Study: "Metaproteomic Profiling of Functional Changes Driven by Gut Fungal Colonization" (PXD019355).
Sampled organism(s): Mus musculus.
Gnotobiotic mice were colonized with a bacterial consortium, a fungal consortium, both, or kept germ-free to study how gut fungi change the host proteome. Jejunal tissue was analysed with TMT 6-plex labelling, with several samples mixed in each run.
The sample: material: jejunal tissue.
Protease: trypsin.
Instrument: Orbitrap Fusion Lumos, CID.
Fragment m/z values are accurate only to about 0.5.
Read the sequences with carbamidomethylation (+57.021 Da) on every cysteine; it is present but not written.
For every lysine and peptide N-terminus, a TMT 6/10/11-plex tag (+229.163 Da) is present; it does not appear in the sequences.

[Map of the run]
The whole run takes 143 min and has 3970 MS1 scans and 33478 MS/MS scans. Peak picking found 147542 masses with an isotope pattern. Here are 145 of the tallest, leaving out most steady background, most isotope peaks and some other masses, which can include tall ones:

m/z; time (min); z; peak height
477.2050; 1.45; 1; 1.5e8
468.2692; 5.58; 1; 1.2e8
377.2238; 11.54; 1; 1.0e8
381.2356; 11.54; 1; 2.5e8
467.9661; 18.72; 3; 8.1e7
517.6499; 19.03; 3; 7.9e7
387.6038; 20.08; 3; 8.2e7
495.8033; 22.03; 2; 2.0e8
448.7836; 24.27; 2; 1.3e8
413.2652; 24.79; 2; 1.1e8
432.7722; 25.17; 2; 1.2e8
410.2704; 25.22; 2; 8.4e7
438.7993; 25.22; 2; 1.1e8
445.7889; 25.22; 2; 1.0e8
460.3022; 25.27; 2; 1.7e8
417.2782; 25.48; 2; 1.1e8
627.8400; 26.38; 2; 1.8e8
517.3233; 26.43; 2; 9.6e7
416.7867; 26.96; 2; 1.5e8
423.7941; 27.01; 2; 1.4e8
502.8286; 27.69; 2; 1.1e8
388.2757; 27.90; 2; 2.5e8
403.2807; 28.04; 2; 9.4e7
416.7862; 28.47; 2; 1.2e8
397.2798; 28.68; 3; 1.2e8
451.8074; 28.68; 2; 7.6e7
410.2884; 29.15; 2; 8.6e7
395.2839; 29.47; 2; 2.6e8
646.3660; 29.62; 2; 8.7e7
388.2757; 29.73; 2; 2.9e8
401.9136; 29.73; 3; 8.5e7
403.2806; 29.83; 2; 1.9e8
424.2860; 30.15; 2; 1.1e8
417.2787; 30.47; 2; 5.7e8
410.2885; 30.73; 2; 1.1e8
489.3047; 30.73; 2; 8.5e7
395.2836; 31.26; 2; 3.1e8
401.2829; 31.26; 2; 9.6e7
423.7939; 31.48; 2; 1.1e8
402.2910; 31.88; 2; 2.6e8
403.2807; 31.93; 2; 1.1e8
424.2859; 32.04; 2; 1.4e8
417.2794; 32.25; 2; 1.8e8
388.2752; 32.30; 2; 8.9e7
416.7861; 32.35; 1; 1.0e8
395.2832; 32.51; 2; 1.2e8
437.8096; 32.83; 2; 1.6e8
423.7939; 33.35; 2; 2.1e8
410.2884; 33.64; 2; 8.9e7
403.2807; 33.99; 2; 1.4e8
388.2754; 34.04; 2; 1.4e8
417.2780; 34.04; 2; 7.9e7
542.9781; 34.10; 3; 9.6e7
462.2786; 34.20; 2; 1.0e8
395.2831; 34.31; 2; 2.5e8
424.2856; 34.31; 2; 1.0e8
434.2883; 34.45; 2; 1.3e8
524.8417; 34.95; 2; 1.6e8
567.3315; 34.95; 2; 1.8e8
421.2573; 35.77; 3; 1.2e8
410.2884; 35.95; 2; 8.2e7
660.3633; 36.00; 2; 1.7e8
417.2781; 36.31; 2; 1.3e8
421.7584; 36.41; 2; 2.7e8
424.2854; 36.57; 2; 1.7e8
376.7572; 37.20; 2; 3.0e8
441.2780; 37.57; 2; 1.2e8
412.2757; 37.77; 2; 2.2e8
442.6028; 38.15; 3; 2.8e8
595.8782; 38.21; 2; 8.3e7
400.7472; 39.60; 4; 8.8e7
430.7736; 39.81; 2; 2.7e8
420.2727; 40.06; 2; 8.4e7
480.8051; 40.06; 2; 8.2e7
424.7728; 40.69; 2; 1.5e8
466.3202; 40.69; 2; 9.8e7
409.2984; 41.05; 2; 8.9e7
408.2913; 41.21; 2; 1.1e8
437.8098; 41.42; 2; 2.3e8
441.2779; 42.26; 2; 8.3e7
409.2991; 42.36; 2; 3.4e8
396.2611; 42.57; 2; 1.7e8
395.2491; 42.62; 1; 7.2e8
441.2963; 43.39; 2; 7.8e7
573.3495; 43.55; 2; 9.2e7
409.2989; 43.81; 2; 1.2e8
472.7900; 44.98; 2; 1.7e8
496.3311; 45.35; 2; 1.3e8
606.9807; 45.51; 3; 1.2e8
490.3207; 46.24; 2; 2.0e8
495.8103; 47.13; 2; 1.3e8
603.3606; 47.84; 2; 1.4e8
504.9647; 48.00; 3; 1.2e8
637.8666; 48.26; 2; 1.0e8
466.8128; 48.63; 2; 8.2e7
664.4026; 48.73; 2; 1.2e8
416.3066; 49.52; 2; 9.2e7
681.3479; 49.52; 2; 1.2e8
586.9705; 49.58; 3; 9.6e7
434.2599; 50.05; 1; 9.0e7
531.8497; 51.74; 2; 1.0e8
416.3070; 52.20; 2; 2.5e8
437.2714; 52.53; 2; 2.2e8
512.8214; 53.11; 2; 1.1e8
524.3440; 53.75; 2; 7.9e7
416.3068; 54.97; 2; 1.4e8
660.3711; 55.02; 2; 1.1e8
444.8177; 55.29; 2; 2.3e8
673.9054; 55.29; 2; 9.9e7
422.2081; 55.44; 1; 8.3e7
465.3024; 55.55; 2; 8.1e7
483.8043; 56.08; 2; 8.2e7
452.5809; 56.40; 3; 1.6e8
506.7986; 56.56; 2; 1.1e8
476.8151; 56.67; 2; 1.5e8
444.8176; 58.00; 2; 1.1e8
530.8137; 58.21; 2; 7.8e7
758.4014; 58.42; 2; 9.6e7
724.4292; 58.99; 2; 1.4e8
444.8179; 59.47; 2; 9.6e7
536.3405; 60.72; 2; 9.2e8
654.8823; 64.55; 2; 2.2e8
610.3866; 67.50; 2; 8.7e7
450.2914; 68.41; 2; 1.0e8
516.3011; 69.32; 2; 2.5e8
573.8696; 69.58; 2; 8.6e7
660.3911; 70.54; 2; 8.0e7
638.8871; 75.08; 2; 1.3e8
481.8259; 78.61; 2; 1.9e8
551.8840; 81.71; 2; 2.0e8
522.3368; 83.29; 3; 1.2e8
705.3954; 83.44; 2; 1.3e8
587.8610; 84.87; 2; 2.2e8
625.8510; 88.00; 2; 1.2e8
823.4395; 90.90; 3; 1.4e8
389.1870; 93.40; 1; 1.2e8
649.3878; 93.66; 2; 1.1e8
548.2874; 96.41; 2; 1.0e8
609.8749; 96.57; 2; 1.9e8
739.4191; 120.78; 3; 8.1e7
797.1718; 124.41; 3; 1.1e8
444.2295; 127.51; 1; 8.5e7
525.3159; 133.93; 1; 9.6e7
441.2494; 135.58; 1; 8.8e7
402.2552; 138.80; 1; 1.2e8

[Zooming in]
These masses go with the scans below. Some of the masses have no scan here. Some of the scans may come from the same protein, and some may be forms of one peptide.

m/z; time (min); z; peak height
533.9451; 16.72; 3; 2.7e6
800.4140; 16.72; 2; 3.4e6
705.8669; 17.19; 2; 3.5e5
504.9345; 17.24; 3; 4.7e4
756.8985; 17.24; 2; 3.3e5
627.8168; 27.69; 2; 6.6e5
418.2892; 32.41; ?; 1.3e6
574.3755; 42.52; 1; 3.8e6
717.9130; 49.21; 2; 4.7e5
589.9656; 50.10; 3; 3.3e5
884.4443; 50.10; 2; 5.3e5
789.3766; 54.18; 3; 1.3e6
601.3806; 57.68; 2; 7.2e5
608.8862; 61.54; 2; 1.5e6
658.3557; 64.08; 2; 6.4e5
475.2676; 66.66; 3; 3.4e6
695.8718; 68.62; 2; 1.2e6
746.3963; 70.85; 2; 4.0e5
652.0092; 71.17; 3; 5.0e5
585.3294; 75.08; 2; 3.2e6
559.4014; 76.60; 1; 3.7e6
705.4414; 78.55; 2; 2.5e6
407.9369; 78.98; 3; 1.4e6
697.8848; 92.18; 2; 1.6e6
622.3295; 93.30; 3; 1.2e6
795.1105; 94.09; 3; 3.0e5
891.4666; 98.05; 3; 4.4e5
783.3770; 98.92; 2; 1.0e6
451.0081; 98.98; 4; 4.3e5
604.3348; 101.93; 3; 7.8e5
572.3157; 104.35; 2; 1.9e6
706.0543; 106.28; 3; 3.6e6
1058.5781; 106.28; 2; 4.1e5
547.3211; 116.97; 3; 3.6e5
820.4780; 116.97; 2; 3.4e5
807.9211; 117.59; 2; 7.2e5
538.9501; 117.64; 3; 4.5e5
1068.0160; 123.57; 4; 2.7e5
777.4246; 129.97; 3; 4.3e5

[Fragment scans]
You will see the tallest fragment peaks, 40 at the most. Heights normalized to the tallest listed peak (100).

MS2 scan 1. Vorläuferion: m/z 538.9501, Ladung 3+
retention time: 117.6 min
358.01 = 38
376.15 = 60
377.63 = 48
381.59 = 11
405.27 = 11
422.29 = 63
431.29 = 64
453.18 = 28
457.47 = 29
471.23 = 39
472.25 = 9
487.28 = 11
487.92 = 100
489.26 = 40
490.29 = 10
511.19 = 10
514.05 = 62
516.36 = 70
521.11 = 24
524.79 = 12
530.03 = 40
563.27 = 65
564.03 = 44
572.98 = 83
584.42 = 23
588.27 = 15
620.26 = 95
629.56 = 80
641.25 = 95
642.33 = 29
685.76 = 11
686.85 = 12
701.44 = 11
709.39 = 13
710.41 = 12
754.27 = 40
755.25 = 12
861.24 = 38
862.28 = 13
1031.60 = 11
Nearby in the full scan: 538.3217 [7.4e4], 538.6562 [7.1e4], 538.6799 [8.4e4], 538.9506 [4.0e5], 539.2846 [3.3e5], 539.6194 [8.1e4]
Proposed peptide: GVCDTVLGLLDSH
Chance of being right: 90%
Source protein: 14-3-3 protein sigma (Sfn, O70456)
Fragment annotation: y_3 +DSH = 358.01 | y_4 +L = 471.23 | y_5 +L = 584.42 | y_6 +G = 641.25 | y_7 +L = 754.27 | y_7(2+) = 377.63 | b_6 = 861.24 | b_6(2+) = 431.29 | b_7(2+) +L = 487.92 | b_8 +G = 1031.60 | b_8(2+) = 516.36 | b_9(2+) +L = 572.98 | b_10(2+) +L = 629.56 | b_11(2+) +D = 686.85 | y_4-18 = 453.18 | b_6-18(2+) = 422.29 | b_10-18(2+) = 620.26 | y_4 M+1 = 472.25 | y_6 M+1 = 642.33 | y_7 M+1 = 755.25 | b_6 M+1 = 862.28

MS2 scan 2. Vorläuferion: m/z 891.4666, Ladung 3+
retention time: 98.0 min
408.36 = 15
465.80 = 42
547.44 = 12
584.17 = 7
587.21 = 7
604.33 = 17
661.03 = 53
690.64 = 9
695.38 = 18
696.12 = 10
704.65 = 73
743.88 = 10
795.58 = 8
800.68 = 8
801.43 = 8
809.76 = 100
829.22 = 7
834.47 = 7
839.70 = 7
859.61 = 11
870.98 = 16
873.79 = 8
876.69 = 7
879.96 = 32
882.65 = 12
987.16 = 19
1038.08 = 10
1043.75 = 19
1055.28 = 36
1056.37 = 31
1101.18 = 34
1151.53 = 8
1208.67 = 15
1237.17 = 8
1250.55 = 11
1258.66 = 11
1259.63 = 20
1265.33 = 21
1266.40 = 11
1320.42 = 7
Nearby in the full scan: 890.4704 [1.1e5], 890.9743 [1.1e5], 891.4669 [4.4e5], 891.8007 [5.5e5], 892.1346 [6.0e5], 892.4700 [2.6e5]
Proposed peptide: KLDDYLNSPLPEEIDTNTH
Chance of being right: 99%
Source protein: Chloride intracellular channel protein (Clic5, A0A668KLB7)
Fragment annotation: y_5 = 587.21 | y_7 +EI = 829.22 | y_9 +PE = 1055.28 | b_3(2+) +KLD = 408.36 | b_4(2+) +D = 465.80 | b_5(2+) +Y = 547.44 | b_6(2+) +L = 604.33 | b_7(2+) +N = 661.03 | b_8(2+) +S = 704.65 | b_10(2+) +PL = 809.76 | b_15(2+) = 1101.18 | b_17(2+) +TN = 1208.67 | b_18(2+) +T = 1259.63 | b_9-18(2+) = 743.88 | b_10-18(2+) = 800.68 | y_17(2+) or b_13(2+) = 987.16 | b_14(2+) or y_18(2+) = 1043.75 | b_16(2+) or y_10-17 = 1151.53 | b_18-18(2+) or b_18-17(2+) = 1250.55

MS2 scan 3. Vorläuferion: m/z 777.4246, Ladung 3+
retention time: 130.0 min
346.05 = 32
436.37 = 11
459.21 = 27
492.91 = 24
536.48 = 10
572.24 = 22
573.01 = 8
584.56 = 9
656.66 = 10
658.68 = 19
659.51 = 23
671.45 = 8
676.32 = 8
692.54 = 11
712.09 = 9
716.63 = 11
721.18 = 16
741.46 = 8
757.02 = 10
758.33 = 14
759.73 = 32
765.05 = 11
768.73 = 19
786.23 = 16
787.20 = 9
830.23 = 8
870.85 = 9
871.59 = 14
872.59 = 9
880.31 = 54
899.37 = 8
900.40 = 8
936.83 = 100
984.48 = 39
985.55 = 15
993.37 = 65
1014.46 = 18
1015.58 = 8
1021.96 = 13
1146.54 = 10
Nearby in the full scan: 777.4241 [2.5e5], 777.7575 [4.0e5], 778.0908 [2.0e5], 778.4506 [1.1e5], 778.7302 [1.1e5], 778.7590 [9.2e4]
Proposed peptide: DIATQLISNMDIDVILGGGR
Chance of being right: 99%
Source protein: Alkaline phosphatase (Alpi, F8VPQ6)
Fragment annotation: y_4 = 346.05 | y_5 +L = 459.21 | y_6 +I = 572.24 | y_7 +V = 671.45 | y_8 +D = 786.23 | y_9 +I = 899.37 | y_10 +D = 1014.46 | b_5 = 758.33 | b_7 +LI = 984.48 | b_10(2+) +SNM = 658.68 | b_13(2+) +DID = 830.23 | b_14(2+) +V = 880.31 | b_17(2+) +ILG = 1021.96 | b_14-18(2+) = 870.85 | y_18(2+) or b_15(2+) = 936.83 | y_19(2+) or b_16(2+) = 993.37 | y_8 M+1 = 787.20 | b_7 M+1 = 985.55 | y_10 M+1 = 1015.58

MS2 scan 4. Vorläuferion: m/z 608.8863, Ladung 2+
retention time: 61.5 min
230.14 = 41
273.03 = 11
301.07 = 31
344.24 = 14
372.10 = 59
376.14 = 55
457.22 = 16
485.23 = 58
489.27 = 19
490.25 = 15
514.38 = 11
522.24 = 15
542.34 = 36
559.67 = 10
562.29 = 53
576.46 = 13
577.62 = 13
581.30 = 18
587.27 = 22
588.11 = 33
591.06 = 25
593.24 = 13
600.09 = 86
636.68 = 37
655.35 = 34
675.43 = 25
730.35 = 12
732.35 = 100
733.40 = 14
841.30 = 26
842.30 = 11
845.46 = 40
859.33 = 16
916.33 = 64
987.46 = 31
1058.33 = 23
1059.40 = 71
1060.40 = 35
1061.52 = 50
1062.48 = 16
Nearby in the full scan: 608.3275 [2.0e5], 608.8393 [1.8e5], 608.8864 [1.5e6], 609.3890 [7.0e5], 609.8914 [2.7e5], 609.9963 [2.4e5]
Proposed peptide: AAIGLGEK
Chance of being right: 99%
Source protein: Chloride intracellular channel protein (Clic5, A0A668KLB7)
Fragment annotation: y_1 +K = 376.14 | y_3 +GE = 562.29 | y_4 +L = 675.43 | y_5 +G = 732.35 | y_6 +I = 845.46 | y_7 +A = 916.33 | b_1 +A = 301.07 | b_2 +A = 372.10 | b_3 +I = 485.23 | b_4 +G = 542.34 | b_5 +L = 655.35 | b_7 +GE = 841.30 | a_1 = 273.03 | a_2 = 344.24 | a_3 = 457.22 | precursor-18(2+) = 600.09 | y_5 M+1 = 733.40 | b_7 M+1 = 842.30

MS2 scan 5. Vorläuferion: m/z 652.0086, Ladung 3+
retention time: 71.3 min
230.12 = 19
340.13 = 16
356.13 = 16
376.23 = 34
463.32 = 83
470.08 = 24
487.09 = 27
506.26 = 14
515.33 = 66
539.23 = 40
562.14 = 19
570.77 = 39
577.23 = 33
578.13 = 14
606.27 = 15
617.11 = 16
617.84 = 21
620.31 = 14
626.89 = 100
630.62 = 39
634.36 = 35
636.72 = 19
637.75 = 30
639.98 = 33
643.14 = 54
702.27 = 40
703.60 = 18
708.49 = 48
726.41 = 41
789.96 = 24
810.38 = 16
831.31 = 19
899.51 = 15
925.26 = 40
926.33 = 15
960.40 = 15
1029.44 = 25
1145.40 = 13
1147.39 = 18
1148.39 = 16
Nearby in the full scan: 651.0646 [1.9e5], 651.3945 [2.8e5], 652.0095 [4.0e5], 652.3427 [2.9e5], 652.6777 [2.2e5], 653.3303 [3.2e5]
Proposed peptide: CHLAVDPTEYYK
Chance of being right: 99%
Source protein: Mucin-2 (Muc2, Q80Z19)
Fragment annotation: y_1 +K = 376.23 | y_2 +Y = 539.23 | y_3 +Y = 702.27 | y_4 +E = 831.31 | y_6 +PT = 1029.44 | y_6(2+) = 515.33 | b_4(2+) = 356.13 | b_5 +V = 810.38 | b_6 +D = 925.26 | b_6(2+) = 463.32 | b_8(2+) +PT = 562.14 | b_9(2+) +E = 626.89 | b_10(2+) +Y = 708.49 | b_11(2+) +Y = 789.96 | y_6-18(2+) = 506.26 | b_9-18(2+) = 617.84 | b_6 M+1 = 926.33

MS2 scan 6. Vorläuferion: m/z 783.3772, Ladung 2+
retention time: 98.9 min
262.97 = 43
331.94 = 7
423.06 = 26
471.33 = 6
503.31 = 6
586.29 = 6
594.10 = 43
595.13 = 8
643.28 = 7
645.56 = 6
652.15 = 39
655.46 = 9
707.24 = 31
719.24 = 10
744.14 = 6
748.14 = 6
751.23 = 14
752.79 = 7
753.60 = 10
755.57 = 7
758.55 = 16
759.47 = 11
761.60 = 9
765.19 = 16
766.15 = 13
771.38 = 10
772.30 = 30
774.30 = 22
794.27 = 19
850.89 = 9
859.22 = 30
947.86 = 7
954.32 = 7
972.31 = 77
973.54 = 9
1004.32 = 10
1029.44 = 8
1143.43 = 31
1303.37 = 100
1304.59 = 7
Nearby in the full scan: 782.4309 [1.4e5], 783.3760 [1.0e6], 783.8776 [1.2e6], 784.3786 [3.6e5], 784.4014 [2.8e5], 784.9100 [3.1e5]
Proposed peptide: AGIDGESIGNCPF
Chance of being right: 99%
Source protein: Chloride intracellular channel protein (Clic5, A0A668KLB7)
Fragment annotation: y_2 +PF = 262.97 | y_3 +C = 423.06 | y_5 +GN = 594.10 | y_6 +I = 707.24 | y_7 +S = 794.27 | b_3 +AGI = 471.33 | b_4 +D = 586.29 | b_5 +G = 643.28 | b_6 +E = 772.30 | b_7 +S = 859.22 | b_8 +I = 972.31 | b_9 +G = 1029.44 | b_10 +N = 1143.43 | b_11 +C = 1303.37 | b_8-18 = 954.32 | precursor-18(2+) = 774.30 | y_5 M+1 = 595.13

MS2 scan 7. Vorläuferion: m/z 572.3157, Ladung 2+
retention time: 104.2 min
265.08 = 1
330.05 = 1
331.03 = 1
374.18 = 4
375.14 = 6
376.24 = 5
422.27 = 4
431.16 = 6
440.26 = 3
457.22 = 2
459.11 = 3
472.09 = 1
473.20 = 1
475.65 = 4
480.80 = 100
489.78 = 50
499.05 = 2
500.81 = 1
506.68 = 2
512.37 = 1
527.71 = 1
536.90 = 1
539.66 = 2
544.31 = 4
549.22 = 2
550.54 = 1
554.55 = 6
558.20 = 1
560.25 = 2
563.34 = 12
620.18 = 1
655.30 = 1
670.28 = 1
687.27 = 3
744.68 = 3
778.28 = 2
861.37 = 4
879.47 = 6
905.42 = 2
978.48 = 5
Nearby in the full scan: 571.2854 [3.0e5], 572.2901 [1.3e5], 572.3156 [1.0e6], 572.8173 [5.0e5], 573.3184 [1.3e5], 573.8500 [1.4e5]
Proposed peptide: GIGYGTTVF
Chance of being right: 90%
Source protein: Meprin A subunit beta (Mep1b, Q61847)
Fragment annotation: y_2 +VF = 265.08 | y_6 = 687.27 | b_3 +GIG = 457.22 | b_7 = 879.47 | b_8 +V = 978.48 | b_3-17 = 440.26 | b_7-18 = 861.37 | precursor-18(2+) = 563.34

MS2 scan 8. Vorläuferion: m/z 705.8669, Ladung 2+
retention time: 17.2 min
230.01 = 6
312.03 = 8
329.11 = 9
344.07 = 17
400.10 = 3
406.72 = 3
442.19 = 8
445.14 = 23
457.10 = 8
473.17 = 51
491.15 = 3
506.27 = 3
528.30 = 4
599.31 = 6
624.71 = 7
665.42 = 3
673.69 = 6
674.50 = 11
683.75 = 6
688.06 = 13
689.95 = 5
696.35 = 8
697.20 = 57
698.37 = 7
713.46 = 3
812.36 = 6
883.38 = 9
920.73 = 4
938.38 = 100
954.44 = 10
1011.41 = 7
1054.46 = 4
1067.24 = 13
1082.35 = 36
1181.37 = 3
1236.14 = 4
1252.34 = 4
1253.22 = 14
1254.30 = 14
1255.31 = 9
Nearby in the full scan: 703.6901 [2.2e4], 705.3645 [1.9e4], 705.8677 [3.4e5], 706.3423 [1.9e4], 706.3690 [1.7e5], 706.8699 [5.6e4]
Proposed peptide: NEPQNAAGAPGR
Chance of being right: 99%
Source protein: Ras-related protein Rab-5C (Rab5c, P35278)
Fragment annotation: y_3 +PGR = 329.11 | y_4 +A = 400.10 | y_5 +G = 457.10 | y_6 +A = 528.30 | y_7 +A = 599.31 | y_10 +PQN = 938.38 | b_1 +N = 344.07 | b_2 +E = 473.17 | b_5 +PQN = 812.36 | b_6 +A = 883.38 | b_7 +A = 954.44 | b_8 +G = 1011.41 | b_9 +A = 1082.35 | y_3-17 = 312.03 | a_2 = 445.14 | a_9 = 1054.46 | precursor-18(2+) = 697.20

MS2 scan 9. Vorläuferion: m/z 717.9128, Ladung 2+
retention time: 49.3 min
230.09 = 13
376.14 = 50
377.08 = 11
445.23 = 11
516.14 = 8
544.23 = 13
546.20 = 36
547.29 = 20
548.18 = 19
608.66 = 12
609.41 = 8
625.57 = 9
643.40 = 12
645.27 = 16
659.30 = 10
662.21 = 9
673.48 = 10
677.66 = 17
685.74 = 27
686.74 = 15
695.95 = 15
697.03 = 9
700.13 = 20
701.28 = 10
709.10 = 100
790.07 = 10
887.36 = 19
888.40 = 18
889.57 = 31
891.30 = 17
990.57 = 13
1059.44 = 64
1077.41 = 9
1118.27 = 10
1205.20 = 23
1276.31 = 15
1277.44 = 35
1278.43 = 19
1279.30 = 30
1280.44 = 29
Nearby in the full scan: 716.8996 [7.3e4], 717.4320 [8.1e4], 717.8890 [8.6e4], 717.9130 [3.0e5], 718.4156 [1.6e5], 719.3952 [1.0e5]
Proposed peptide: SQVTLEGDK
Chance of being right: 99%
Source protein: Electron transfer flavoprotein subunit beta (Etfb, Q9DCW4)
Fragment annotation: y_1 +K = 376.14 | y_3 +GD = 548.18 | y_6 +TLE = 891.30 | y_7 +V = 990.57 | b_2 +SQ = 445.23 | b_3 +V = 544.23 | b_4 +T = 645.27 | b_6 +LE = 887.36 | b_8 +GD = 1059.44 | y_4-18 = 659.30 | a_3 = 516.14 | precursor-18(2+) = 709.10 | y_1 M+1 = 377.08

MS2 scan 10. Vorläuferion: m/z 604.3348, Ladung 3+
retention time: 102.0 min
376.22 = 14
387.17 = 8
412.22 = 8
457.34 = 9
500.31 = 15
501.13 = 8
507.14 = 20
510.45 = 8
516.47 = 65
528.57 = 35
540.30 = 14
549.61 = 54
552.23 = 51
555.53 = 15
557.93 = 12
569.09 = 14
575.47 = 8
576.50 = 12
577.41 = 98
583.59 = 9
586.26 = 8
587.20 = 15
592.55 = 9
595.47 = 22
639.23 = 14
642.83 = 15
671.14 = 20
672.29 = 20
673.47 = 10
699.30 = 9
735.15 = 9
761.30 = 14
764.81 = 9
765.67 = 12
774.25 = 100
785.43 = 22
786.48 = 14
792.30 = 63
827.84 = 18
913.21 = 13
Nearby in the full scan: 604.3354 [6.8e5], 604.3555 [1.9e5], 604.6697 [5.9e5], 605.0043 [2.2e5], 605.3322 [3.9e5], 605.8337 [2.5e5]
Proposed peptide: not identified

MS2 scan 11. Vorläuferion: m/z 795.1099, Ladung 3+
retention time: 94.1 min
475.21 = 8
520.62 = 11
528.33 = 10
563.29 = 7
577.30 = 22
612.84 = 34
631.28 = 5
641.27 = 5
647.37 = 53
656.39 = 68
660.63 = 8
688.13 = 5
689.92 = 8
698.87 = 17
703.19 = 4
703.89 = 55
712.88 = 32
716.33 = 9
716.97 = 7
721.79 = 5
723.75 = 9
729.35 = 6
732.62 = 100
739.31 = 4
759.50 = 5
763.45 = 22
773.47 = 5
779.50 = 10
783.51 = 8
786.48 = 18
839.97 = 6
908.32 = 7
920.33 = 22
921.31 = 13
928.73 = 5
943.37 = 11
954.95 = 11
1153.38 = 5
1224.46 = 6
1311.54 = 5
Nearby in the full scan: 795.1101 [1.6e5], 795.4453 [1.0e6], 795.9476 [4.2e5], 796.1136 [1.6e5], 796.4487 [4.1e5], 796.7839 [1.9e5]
Proposed peptide: NLAPGTHPPFLTFNGDVK
Chance of being right: 70%
Source protein: Chloride intracellular channel protein (Clic5, A0A668KLB7), if the peptide is right
Fragment annotation: y_2 +VK = 475.21 | y_4 +GD = 647.37 | y_6 +FN = 908.32 | y_11(2+) = 732.62 | y_15(2+) = 928.73 | b_3 +NLA = 528.33 | b_6 +PGT = 783.51 | b_7 +H = 920.33 | b_10(2+) +PPF = 631.28 | b_11(2+) +L = 688.13 | b_12-18(2+) = 729.35 | y_11-18(2+) or y_11-17(2+) = 723.75 | b_16(2+) or y_16-18(2+) = 954.95 | b_7 M+1 = 921.31

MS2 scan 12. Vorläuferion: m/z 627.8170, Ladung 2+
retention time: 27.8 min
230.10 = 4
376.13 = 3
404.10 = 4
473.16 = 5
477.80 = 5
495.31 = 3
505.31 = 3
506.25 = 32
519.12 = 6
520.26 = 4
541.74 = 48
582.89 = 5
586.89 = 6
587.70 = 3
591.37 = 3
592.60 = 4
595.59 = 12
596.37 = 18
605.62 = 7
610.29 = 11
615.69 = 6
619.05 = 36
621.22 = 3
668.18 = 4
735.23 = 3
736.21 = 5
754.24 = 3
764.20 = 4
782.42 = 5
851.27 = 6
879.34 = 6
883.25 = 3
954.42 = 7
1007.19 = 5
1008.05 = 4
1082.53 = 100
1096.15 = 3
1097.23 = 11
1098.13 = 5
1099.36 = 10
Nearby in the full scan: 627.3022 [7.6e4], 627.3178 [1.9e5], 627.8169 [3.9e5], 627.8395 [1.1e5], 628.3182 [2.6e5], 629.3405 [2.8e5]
Compared with scan 8, this peptide measures about 156.10 Da lighter. Shared peaks include that scan's b_2, b_6, b_7 and b_9. Moved by the same mass: scan 8's y_10 to 782.42 (y_9 here).
Proposed peptide: NEPQNAAGAPG
Chance of being right: 80%
Source protein: Ras-related protein Rab-5C (Rab5c, P35278), if the peptide is right
Fragment annotation: y_9 = 782.42 | b_2 +NE = 473.16 | b_6 = 883.25 | b_7 +A = 954.42 | b_9 +GA = 1082.53 | y_8-17 = 668.18 | precursor-18(2+) = 619.05

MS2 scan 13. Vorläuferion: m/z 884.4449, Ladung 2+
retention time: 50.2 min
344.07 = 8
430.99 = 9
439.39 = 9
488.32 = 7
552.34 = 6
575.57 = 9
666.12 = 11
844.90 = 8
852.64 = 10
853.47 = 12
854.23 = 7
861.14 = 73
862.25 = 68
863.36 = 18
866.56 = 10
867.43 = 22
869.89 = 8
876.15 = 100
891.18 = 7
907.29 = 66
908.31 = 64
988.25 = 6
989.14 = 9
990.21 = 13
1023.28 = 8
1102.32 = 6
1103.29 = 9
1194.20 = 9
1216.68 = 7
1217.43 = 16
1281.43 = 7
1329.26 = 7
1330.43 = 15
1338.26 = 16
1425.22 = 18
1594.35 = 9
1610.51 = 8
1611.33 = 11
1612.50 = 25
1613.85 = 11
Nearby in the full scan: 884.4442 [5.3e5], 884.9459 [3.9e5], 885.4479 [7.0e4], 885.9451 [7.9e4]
Proposed peptide: NSGSGNDQLNIYTR
Chance of being right: 99%
Source protein: Meprin A subunit beta (Mep1b, Q61847)
Fragment annotation: y_5 = 666.12 | y_7 +QL = 907.29 | b_1 +N = 344.07 | b_2 +S = 430.99 | b_7 = 861.14 | b_8 +Q = 989.14 | b_9 +L = 1102.32 | b_11 +NI = 1329.26 | precursor-17(2+) = 876.15

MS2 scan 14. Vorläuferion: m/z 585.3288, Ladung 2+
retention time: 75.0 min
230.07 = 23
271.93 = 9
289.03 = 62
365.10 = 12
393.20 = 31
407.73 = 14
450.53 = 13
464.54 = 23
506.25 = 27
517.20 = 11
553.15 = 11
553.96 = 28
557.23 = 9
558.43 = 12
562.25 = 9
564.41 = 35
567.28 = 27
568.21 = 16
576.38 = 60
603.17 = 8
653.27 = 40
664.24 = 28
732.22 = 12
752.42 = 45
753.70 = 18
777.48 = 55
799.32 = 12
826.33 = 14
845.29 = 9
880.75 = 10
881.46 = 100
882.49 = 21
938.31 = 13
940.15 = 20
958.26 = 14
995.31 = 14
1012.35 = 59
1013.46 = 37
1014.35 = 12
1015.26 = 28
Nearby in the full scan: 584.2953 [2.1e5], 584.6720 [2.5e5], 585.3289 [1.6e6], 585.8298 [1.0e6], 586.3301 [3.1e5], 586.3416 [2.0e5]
Proposed peptide: YLFVEGGR
Chance of being right: 99%
Source protein: Alkaline phosphatase (Alpi, F8VPQ6) (or a close relative)
Fragment annotation: y_3 +GGR = 289.03 | y_5 +VE = 517.20 | y_6 +F = 664.24 | y_7 +L = 777.48 | b_1 +Y = 393.20 | b_2 +L = 506.25 | b_3 +F = 653.27 | b_4 +V = 752.42 | b_5 +E = 881.46 | a_1 = 365.10 | precursor-18(2+) = 576.38 | b_5 M+1 = 882.49

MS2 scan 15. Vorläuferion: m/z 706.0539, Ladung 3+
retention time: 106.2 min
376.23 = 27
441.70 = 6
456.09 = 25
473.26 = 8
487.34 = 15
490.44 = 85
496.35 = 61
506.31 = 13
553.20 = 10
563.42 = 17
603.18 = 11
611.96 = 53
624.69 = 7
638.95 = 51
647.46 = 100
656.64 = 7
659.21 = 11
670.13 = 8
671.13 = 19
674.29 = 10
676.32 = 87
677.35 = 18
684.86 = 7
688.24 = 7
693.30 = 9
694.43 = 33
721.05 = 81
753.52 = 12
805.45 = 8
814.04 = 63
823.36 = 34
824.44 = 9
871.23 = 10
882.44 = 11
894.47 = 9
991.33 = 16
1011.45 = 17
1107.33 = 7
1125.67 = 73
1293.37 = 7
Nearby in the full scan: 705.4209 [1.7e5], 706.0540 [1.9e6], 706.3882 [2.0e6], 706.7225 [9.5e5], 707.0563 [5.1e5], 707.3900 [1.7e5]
Proposed peptide: IIPAEEENPAFWNK
Chance of being right: 99%
Source protein: Alkaline phosphatase (Alpi, F8VPQ6)
Fragment annotation: y_1 +K = 376.23 | y_2 +N = 490.44 | y_3 +W = 676.32 | y_4 +F = 823.36 | y_5 +A = 894.47 | y_6 +P = 991.33 | y_6(2+) = 496.35 | b_2 +II = 456.09 | b_5 +PAE = 753.52 | b_6 +E = 882.44 | b_6(2+) = 441.70 | b_7 +E = 1011.45 | b_7(2+) = 506.31 | b_8 +N = 1125.67 | b_8(2+) = 563.42 | b_9(2+) +P = 611.96 | b_10 +A = 1293.37 | b_10(2+) = 647.46 | b_11(2+) +F = 721.05 | b_12(2+) +W = 814.04 | b_13(2+) +N = 871.23 | y_2-17 = 473.26 | y_3-17 = 659.21 | y_7(2+) or b_3 = 553.20 | y_3 M+1 = 677.35 | y_4 M+1 = 824.44

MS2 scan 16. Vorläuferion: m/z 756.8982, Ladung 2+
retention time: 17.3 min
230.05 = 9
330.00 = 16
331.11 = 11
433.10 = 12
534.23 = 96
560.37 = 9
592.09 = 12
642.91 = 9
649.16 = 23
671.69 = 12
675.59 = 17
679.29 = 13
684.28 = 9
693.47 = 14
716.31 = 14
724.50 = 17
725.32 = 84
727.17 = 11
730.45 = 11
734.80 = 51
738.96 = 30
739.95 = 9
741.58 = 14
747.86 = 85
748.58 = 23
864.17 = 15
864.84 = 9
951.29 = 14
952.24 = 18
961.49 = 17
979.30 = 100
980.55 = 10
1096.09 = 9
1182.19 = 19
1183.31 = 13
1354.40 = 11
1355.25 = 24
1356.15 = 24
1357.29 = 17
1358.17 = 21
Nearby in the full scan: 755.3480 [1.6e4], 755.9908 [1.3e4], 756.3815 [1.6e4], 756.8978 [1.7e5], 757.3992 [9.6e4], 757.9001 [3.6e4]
Proposed peptide: TSGSSNTDTGK
Chance of being right: 99%
Source protein: Non-selective voltage-gated ion channel VDAC2 (Vdac2, Q60930)
Fragment annotation: y_2 +GK = 433.10 | y_3 +T = 534.23 | y_7 = 951.29 | y_10 +SGS = 1182.19 | b_8 = 979.30 | y_4 or b_5 = 649.16 | b_7 or y_6 = 864.17 | precursor-18(2+) = 747.86 | y_10 M+1 = 1183.31

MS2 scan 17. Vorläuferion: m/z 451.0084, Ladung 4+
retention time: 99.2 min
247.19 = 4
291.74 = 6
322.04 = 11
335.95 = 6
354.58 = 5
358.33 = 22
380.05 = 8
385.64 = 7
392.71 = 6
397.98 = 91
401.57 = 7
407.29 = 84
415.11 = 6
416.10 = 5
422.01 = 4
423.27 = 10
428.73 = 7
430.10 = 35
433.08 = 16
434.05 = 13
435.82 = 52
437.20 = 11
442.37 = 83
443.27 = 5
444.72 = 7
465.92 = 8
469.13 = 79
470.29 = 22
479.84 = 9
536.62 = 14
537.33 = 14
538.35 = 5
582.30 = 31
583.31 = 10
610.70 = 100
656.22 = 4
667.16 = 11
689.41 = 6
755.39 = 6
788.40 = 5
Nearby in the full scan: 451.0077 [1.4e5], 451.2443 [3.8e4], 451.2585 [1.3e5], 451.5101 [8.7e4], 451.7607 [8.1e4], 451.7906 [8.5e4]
Proposed peptide: LVEHLHNFIFFR
Chance of being right: 98%
Source protein: ATP-binding cassette sub-family D member 3 (Abcd3, P55096)
Fragment annotation: y_2 +FR = 322.04 | y_3 +F = 469.13 | y_4 +I = 582.30 | y_4(2+) = 291.74 | b_2 +LV = 442.37 | b_6(2+) = 479.84 | b_7(2+) +N = 536.62 | b_7(3+) = 358.33 | b_8(2+) +F = 610.70 | b_8(3+) = 407.29 | b_9(2+) +I = 667.16 | b_2 M+1 = 443.27 | y_3 M+1 = 470.29 | y_4 M+1 = 583.31

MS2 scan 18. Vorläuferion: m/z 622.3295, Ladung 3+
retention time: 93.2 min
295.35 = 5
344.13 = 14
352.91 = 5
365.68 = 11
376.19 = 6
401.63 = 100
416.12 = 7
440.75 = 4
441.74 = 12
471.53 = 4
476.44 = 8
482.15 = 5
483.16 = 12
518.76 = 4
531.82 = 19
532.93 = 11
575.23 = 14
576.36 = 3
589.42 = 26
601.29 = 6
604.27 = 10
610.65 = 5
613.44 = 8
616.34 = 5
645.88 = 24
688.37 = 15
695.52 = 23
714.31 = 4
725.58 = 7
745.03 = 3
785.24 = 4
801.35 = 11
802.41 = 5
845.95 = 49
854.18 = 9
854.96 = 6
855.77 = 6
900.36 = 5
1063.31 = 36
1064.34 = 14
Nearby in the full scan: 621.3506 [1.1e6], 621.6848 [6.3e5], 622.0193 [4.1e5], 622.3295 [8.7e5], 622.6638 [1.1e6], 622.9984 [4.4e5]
Proposed peptide: ADRDDYVIIVWDR
Chance of being right: 99%
Source protein: Meprin A subunit beta (Mep1b, Q61847)
Fragment annotation: y_4 = 575.23 | y_5 +I = 688.37 | y_6 +I = 801.35 | y_7 +V = 900.36 | y_8 +Y = 1063.31 | y_11(2+) +RDD = 725.58 | b_2 +AD = 416.12 | b_4(2+) +RD = 344.13 | b_6(2+) +DY = 483.16 | b_8(2+) +VI = 589.42 | b_9(2+) +I = 645.88 | b_10(2+) +V = 695.52 | b_12(2+) +WD = 845.95 | y_7-18(2+) = 441.74 | b_5-17 = 785.24 | y_6(2+) or b_5(2+) = 401.63 | precursor-18(3+) = 616.34 | y_4 M+1 = 576.36

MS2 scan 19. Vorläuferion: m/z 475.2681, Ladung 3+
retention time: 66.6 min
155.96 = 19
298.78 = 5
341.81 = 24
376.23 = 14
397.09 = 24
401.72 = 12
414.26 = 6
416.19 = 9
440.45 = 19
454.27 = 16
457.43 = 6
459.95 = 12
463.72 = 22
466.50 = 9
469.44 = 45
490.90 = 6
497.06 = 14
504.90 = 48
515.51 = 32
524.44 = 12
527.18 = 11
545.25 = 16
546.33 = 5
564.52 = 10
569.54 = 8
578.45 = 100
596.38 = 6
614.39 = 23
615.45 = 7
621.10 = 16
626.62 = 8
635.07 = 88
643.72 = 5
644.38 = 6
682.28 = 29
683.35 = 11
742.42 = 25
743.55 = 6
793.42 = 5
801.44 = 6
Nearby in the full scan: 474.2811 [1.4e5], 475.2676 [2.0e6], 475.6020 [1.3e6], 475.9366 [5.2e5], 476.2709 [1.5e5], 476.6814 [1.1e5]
Proposed peptide: IATVQHEFLH
Chance of being right: 99%
Source protein: Meprin A subunit beta (Mep1b, Q61847)
Fragment annotation: y_1 +H = 155.96 | y_3 +FL = 416.19 | y_4 +E = 545.25 | y_5 +H = 682.28 | y_5(2+) = 341.81 | b_2 +IA = 414.26 | b_4 +TV = 614.39 | b_5 +Q = 742.42 | b_6(2+) +H = 440.45 | b_7(2+) +E = 504.90 | b_8(2+) +F = 578.45 | b_9(2+) +L = 635.07 | y_4-18 = 527.18 | y_6-17 = 793.42 | b_4-18 = 596.38 | precursor-18(3+) = 469.44 | y_4 M+1 = 546.33 | b_4 M+1 = 615.45 | y_5 M+1 = 683.35 | b_5 M+1 = 743.55

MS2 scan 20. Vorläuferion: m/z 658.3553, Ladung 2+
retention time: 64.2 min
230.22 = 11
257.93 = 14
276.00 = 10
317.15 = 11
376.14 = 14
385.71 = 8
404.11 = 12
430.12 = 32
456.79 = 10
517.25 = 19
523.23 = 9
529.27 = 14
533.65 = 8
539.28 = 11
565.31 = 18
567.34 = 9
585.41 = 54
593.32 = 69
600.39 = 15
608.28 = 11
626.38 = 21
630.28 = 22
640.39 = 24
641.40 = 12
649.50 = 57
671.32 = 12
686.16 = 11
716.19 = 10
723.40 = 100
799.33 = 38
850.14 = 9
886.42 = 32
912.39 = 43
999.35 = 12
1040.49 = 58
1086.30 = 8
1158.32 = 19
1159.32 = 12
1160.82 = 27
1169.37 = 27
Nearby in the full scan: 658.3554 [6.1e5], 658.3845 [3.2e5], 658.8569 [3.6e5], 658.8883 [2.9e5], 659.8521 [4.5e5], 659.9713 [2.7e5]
Proposed peptide: ELQAQLQEQ
Chance of being right: 50%
Other possibilities: ELQAQIQEQ (prob. 50%)
Source protein: Vimentin (Vim, P20152) (or a close relative)
Fragment annotation (first sequence): y_2 +EQ = 276.00 | y_3 +Q = 404.11 | y_4 +L = 517.25 | y_6 +AQ = 716.19 | b_3 +ELQ = 600.39 | b_4 +A = 671.32 | b_5 +Q = 799.33 | b_6 +L = 912.39 | b_7 +Q = 1040.49 | b_8 +E = 1169.37 | y_2-18 = 257.93 | precursor-18(2+) = 649.50

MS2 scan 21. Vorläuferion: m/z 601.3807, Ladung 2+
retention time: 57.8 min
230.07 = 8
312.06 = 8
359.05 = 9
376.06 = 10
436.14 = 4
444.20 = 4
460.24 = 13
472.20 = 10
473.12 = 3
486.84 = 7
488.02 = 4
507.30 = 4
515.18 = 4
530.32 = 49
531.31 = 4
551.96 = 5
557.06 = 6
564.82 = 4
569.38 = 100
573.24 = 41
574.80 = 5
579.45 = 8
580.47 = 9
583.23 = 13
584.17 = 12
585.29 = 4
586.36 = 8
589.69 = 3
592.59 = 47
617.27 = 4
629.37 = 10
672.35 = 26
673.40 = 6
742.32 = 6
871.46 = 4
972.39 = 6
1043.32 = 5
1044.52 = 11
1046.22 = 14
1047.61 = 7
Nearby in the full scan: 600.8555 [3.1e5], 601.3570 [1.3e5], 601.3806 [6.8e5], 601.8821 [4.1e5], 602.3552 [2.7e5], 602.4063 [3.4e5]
Proposed peptide: TEIVPGK
Chance of being right: 98%
Source protein: Mucin-2 (Muc2, Q80Z19)
Fragment annotation: y_1 +K = 376.06 | y_3 +PG = 530.32 | y_4 +V = 629.37 | y_5 +I = 742.32 | y_6 +E = 871.46 | y_6(2+) = 436.14 | b_2 +TE = 460.24 | b_3 +I = 573.24 | b_4 +V = 672.35 | precursor-18(2+) = 592.59 | y_3 M+1 = 531.31 | b_4 M+1 = 673.40

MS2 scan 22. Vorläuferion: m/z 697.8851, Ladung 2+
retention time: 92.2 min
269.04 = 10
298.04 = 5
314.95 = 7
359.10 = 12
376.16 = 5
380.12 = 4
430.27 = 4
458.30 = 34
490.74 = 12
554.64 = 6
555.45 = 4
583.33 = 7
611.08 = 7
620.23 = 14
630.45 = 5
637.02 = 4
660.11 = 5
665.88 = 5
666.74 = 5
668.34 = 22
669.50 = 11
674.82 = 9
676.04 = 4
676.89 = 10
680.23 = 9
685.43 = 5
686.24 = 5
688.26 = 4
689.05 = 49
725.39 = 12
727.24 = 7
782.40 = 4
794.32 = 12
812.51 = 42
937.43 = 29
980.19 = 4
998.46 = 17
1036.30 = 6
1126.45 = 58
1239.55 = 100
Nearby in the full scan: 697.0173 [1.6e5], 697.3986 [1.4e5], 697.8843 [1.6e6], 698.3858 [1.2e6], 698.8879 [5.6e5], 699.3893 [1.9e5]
Proposed peptide: EVPIGSWQLH
Chance of being right: 99%
Source protein: Meprin A subunit beta (Mep1b, Q61847)
Fragment annotation: y_2 +LH = 269.04 | y_4 +WQ = 583.33 | y_6 +GS = 727.24 | y_8 +PI = 937.43 | b_1 +E = 359.10 | b_2 +V = 458.30 | b_4 +PI = 668.34 | b_5 +G = 725.39 | b_6 +S = 812.51 | b_7 +W = 998.46 | b_8 +Q = 1126.45 | b_9 +L = 1239.55 | y_3-17 = 380.12 | b_6-18 = 794.32 | a_2 = 430.27 | precursor-18(2+) = 689.05 | b_4 M+1 = 669.50

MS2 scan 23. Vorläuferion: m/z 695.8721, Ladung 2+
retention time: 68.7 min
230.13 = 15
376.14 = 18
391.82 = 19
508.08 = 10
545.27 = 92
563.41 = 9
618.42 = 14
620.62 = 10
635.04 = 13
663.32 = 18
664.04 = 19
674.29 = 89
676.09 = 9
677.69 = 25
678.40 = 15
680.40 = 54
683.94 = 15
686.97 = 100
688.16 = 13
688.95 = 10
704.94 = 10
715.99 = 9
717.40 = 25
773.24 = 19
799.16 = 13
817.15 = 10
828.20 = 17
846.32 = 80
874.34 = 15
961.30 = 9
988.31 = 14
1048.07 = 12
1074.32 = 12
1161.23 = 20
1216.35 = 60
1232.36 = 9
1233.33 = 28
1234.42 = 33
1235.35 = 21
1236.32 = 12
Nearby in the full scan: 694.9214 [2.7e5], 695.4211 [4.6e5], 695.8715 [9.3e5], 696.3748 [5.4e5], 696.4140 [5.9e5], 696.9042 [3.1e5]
Proposed peptide: SLDEVTNLDR
Chance of being right: 99%
Source protein: Endoplasmic reticulum resident protein 44 (Erp44, Q9D1Q6)
Fragment annotation: y_5 = 618.42 | y_6 +V = 717.40 | y_7 +E = 846.32 | y_8 +D = 961.30 | y_9 +L = 1074.32 | b_3 +SLD = 545.27 | b_4 +E = 674.29 | b_5 +V = 773.24 | b_6 +T = 874.34 | b_7 +N = 988.31 | b_9 +LD = 1216.35 | precursor-18(2+) = 686.97

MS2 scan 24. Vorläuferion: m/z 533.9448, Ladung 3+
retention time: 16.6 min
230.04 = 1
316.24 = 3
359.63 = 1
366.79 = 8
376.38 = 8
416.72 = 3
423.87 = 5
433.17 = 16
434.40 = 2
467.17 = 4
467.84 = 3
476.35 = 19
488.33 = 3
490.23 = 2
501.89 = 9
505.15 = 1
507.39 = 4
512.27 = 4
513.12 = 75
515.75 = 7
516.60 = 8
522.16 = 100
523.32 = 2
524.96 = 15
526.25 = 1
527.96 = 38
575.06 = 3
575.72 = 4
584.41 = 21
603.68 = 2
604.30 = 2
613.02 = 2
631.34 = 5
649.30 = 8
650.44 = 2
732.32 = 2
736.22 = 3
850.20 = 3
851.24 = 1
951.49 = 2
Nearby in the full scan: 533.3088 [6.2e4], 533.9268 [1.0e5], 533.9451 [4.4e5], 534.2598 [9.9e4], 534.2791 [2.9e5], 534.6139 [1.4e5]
Proposed peptide: STSGSSNTDTGK
Chance of being right: 99%
Source protein: Non-selective voltage-gated ion channel VDAC2 (Vdac2, Q60930)
Fragment annotation: y_2 +GK = 433.17 | b_3 +STS = 505.15 | b_6 +GSS = 736.22 | b_7 +N = 850.20 | b_10(2+) +TDT = 584.41 | b_7-18(2+) = 416.72 | b_9-18(2+) = 524.96 | b_11-18(2+) = 603.68 | y_7(2+) or b_8(2+) = 476.35 | precursor-18(3+) = 527.96 | b_7 M+1 = 851.24

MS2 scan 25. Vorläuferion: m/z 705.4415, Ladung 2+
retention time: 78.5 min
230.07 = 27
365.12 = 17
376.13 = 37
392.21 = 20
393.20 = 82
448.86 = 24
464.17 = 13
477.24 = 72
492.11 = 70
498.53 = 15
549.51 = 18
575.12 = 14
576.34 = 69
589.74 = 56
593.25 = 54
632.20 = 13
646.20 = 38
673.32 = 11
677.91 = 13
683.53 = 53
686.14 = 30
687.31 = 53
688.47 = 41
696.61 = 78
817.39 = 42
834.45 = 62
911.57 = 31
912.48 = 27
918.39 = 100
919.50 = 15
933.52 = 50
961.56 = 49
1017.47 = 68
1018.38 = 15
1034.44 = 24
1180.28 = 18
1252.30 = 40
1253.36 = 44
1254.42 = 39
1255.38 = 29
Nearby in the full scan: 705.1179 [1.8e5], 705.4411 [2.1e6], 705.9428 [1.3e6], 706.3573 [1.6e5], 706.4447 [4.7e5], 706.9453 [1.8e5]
Proposed peptide: YVTLQVTK
Chance of being right: 99%
Source protein: Meprin A subunit beta (Mep1b, Q61847)
Fragment annotation: y_1 +K = 376.13 | y_2 +T = 477.24 | y_3 +V = 576.34 | y_5 +LQ = 817.39 | y_6 +T = 918.39 | y_7 +V = 1017.47 | b_1 +Y = 393.20 | b_2 +V = 492.11 | b_3 +T = 593.25 | b_5 +LQ = 834.45 | b_6 +V = 933.52 | b_7 +T = 1034.44 | b_3-18 = 575.12 | a_1 = 365.12 | a_2 = 464.17 | precursor-18(2+) = 696.61 | y_6 M+1 = 919.50 | y_7 M+1 = 1018.38

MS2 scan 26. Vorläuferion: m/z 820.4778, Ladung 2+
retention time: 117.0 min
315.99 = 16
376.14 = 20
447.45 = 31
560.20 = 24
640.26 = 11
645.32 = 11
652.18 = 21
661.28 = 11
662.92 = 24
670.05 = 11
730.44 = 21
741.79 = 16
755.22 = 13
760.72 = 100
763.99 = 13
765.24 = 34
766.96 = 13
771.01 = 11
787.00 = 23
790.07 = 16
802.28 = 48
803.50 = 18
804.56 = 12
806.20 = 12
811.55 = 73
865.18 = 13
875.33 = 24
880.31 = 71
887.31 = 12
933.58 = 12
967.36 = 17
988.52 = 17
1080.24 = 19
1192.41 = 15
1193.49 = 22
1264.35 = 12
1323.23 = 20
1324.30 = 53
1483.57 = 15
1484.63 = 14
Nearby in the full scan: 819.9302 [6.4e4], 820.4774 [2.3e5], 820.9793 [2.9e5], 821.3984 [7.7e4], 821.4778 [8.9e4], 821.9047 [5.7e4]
Proposed peptide: SMGFIDSIIAK
Chance of being right: 99%
Source protein: ATP-binding cassette sub-family D member 3 (Abcd3, P55096)
Fragment annotation: y_1 +K = 376.14 | y_3 +IA = 560.20 | y_6 +DSI = 875.33 | y_7 +I = 988.52 | b_4 = 652.18 | b_5 +I = 765.24 | b_6 +D = 880.31 | b_7 +S = 967.36 | b_9 +II = 1193.49 | precursor-18(2+) = 811.55

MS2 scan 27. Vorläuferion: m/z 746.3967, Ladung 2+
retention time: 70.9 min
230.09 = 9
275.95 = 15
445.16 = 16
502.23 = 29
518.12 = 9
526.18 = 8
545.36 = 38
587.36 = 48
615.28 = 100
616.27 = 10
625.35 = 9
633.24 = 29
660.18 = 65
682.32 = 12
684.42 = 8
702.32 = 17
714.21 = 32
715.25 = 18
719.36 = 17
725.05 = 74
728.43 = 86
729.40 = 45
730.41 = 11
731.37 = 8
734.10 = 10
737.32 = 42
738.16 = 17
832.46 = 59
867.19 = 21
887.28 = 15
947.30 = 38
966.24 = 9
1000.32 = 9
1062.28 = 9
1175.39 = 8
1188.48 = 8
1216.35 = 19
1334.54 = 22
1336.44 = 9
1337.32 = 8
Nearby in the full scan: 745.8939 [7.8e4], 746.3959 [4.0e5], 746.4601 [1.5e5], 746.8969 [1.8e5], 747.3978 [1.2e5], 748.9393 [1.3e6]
Proposed peptide: SIDDINLSETR
Chance of being right: 99%
Source protein: Meprin A subunit beta (Mep1b, Q61847)
Fragment annotation: y_2 +TR = 275.95 | y_6 = 719.36 | y_7 +I = 832.46 | y_8 +D = 947.30 | y_9 +D = 1062.28 | y_10 +I = 1175.39 | b_3 +SID = 545.36 | b_4 +D = 660.18 | b_6 +IN = 887.28 | b_7 +L = 1000.32 | b_9 +SE = 1216.35 | a_9 = 1188.48 | precursor-18(2+) = 737.32

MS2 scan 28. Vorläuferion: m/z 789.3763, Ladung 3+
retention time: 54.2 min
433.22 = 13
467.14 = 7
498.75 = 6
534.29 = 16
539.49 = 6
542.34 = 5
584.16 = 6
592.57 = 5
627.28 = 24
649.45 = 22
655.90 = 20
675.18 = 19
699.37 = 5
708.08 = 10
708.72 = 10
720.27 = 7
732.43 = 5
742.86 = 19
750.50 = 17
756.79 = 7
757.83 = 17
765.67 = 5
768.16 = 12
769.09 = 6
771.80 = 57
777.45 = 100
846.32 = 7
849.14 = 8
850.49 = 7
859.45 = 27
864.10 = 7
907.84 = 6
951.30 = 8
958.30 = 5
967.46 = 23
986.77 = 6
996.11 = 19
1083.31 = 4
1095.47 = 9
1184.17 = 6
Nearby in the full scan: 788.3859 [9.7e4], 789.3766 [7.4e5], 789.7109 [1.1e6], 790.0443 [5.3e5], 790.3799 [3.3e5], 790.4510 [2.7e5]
Against scan 16, the neutral mass is about 853.33 Da heavier. The peaks in common include scan 16's y_2, y_3 and y_7.
Proposed peptide: SCSGVEFSTSGSSNTDTGK
Chance of being right: 99%
Source protein: Non-selective voltage-gated ion channel VDAC2 (Vdac2, Q60930)
Fragment annotation: y_2 +GK = 433.22 | y_3 +T = 534.29 | y_4 +D = 649.45 | y_7 +SNT = 951.30 | y_9 +GS = 1095.47 | b_5 = 720.27 | b_6 +E = 849.14 | b_8 +FS = 1083.31 | b_12(2+) = 708.72 | b_15(2+) +SNT = 859.45 | b_17(2+) +DT = 967.46 | b_18(2+) +G = 996.11 | y_5-18 = 732.43 | y_6-18 = 846.32 | b_10-18(2+) = 627.28 | b_11-18(2+) = 655.90 | b_12-18(2+) = 699.37 | b_13-18(2+) = 742.86 | b_15-18(2+) = 850.49 | b_16-18(2+) = 907.84 | b_17-18(2+) = 958.30 | y_5 or y_13-18(2+) = 750.50

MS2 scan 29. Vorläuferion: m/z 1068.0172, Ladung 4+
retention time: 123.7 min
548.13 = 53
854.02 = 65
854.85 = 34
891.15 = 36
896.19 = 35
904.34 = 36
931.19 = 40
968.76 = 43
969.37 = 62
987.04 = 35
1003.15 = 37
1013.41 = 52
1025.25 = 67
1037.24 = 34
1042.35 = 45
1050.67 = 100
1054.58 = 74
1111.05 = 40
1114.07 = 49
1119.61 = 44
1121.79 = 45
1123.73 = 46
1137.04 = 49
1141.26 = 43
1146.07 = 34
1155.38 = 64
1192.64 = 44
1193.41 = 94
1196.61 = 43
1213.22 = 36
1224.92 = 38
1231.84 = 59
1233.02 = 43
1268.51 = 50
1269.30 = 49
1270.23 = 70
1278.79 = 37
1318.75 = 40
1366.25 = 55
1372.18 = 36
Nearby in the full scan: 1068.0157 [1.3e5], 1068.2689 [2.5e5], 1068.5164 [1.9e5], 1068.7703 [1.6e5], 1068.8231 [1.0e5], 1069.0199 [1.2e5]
Proposed peptide: QAIDDDCNQTGQMTAGLLDWPQGTFASQVTLEGDK
Chance of being right: 60%
Source protein: Electron transfer flavoprotein subunit beta (Etfb, Q9DCW4), if the peptide is right
Fragment annotation: y_3 +GDK = 548.13 | y_17(2+) = 1054.58 | y_18(2+) +L = 1111.05 | y_20(2+) +GL = 1196.61 | y_21(2+) +A = 1231.84 | b_17(2+) = 1025.25

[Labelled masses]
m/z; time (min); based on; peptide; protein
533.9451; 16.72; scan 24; STSGSSNTDTGK; Vdac2
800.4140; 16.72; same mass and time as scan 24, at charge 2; STSGSSNTDTGK; Vdac2
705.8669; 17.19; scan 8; NEPQNAAGAPGR; Rab5c
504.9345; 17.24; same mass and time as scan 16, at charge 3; TSGSSNTDTGK; Vdac2
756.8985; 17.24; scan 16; TSGSSNTDTGK; Vdac2
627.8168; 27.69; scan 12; NEPQNAAGAPG (uncertain); Rab5c, if the peptide is right
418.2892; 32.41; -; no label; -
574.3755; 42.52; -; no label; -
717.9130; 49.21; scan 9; SQVTLEGDK; Etfb
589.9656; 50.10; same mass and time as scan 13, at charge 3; NSGSGNDQLNIYTR; Mep1b
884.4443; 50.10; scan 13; NSGSGNDQLNIYTR; Mep1b
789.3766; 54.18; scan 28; SCSGVEFSTSGSSNTDTGK; Vdac2
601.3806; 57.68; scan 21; TEIVPGK; Muc2
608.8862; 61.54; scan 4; AAIGLGEK; Clic5
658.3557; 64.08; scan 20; ELQAQLQEQ (I or L uncertain); Vim (or a close relative)
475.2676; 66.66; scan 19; IATVQHEFLH; Mep1b
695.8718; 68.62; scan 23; SLDEVTNLDR; Erp44
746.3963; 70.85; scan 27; SIDDINLSETR; Mep1b
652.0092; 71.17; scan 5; CHLAVDPTEYYK; Muc2
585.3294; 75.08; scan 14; YLFVEGGR; Alpi (or a close relative)
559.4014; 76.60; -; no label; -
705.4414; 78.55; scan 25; YVTLQVTK; Mep1b
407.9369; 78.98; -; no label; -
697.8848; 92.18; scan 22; EVPIGSWQLH; Mep1b
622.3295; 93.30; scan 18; ADRDDYVIIVWDR; Mep1b
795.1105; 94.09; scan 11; NLAPGTHPPFLTFNGDVK (uncertain); Clic5, if the peptide is right
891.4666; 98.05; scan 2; KLDDYLNSPLPEEIDTNTH; Clic5
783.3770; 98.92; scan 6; AGIDGESIGNCPF; Clic5
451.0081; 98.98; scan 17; LVEHLHNFIFFR; Abcd3
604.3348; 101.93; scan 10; no label; -
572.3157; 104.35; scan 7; GIGYGTTVF; Mep1b
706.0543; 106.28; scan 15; IIPAEEENPAFWNK; Alpi
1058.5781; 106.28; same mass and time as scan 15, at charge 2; IIPAEEENPAFWNK; Alpi
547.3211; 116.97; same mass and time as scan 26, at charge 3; SMGFIDSIIAK; Abcd3
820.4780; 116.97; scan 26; SMGFIDSIIAK; Abcd3
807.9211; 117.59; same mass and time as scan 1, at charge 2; GVCDTVLGLLDSH; Sfn
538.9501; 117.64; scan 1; GVCDTVLGLLDSH; Sfn
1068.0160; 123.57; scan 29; QAIDDDCNQTGQMTAGLLDWPQGTFASQVTLEGDK (uncertain); Etfb, if the peptide is right
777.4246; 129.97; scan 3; DIATQLISNMDIDVILGGGR; Alpi

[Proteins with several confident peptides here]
- Scans 2, 4 and 6: 3 peptides of Chloride intracellular channel protein (Clic5, A0A668KLB7). These scans cover residues 234-241, 256-268 and 381-399 of its 485 residues. Scan 11 may belong here too.
- Scans 3, 14 and 15: 3 peptides of Alkaline phosphatase (Alpi, F8VPQ6). These scans cover residues 21-34, 205-224 and 327-334 of its 554 residues. 1 of the peptides could also come from a close relative.
- Scans 5 and 21: 2 peptides of Mucin-2 (Muc2, Q80Z19). These scans cover residues 599-610 and 4303-4309 of its 4576 residues.
- Scans 7, 13, 18, 19, 22, 25 and 27: 7 peptides of Meprin A subunit beta (Mep1b, Q61847). These scans cover residues 148-157, 168-180, 348-361, 380-397, 417-427 and 555-563 of its 704 residues.
- Scans 16, 24 and 28: 3 peptides of Non-selective voltage-gated ion channel VDAC2 (Vdac2, Q60930). These scans cover residues 47-65 of its 295 residues.
- Scans 17 and 26: 2 peptides of ATP-binding cassette sub-family D member 3 (Abcd3, P55096). These scans cover residues 299-310 and 312-322 of its 659 residues.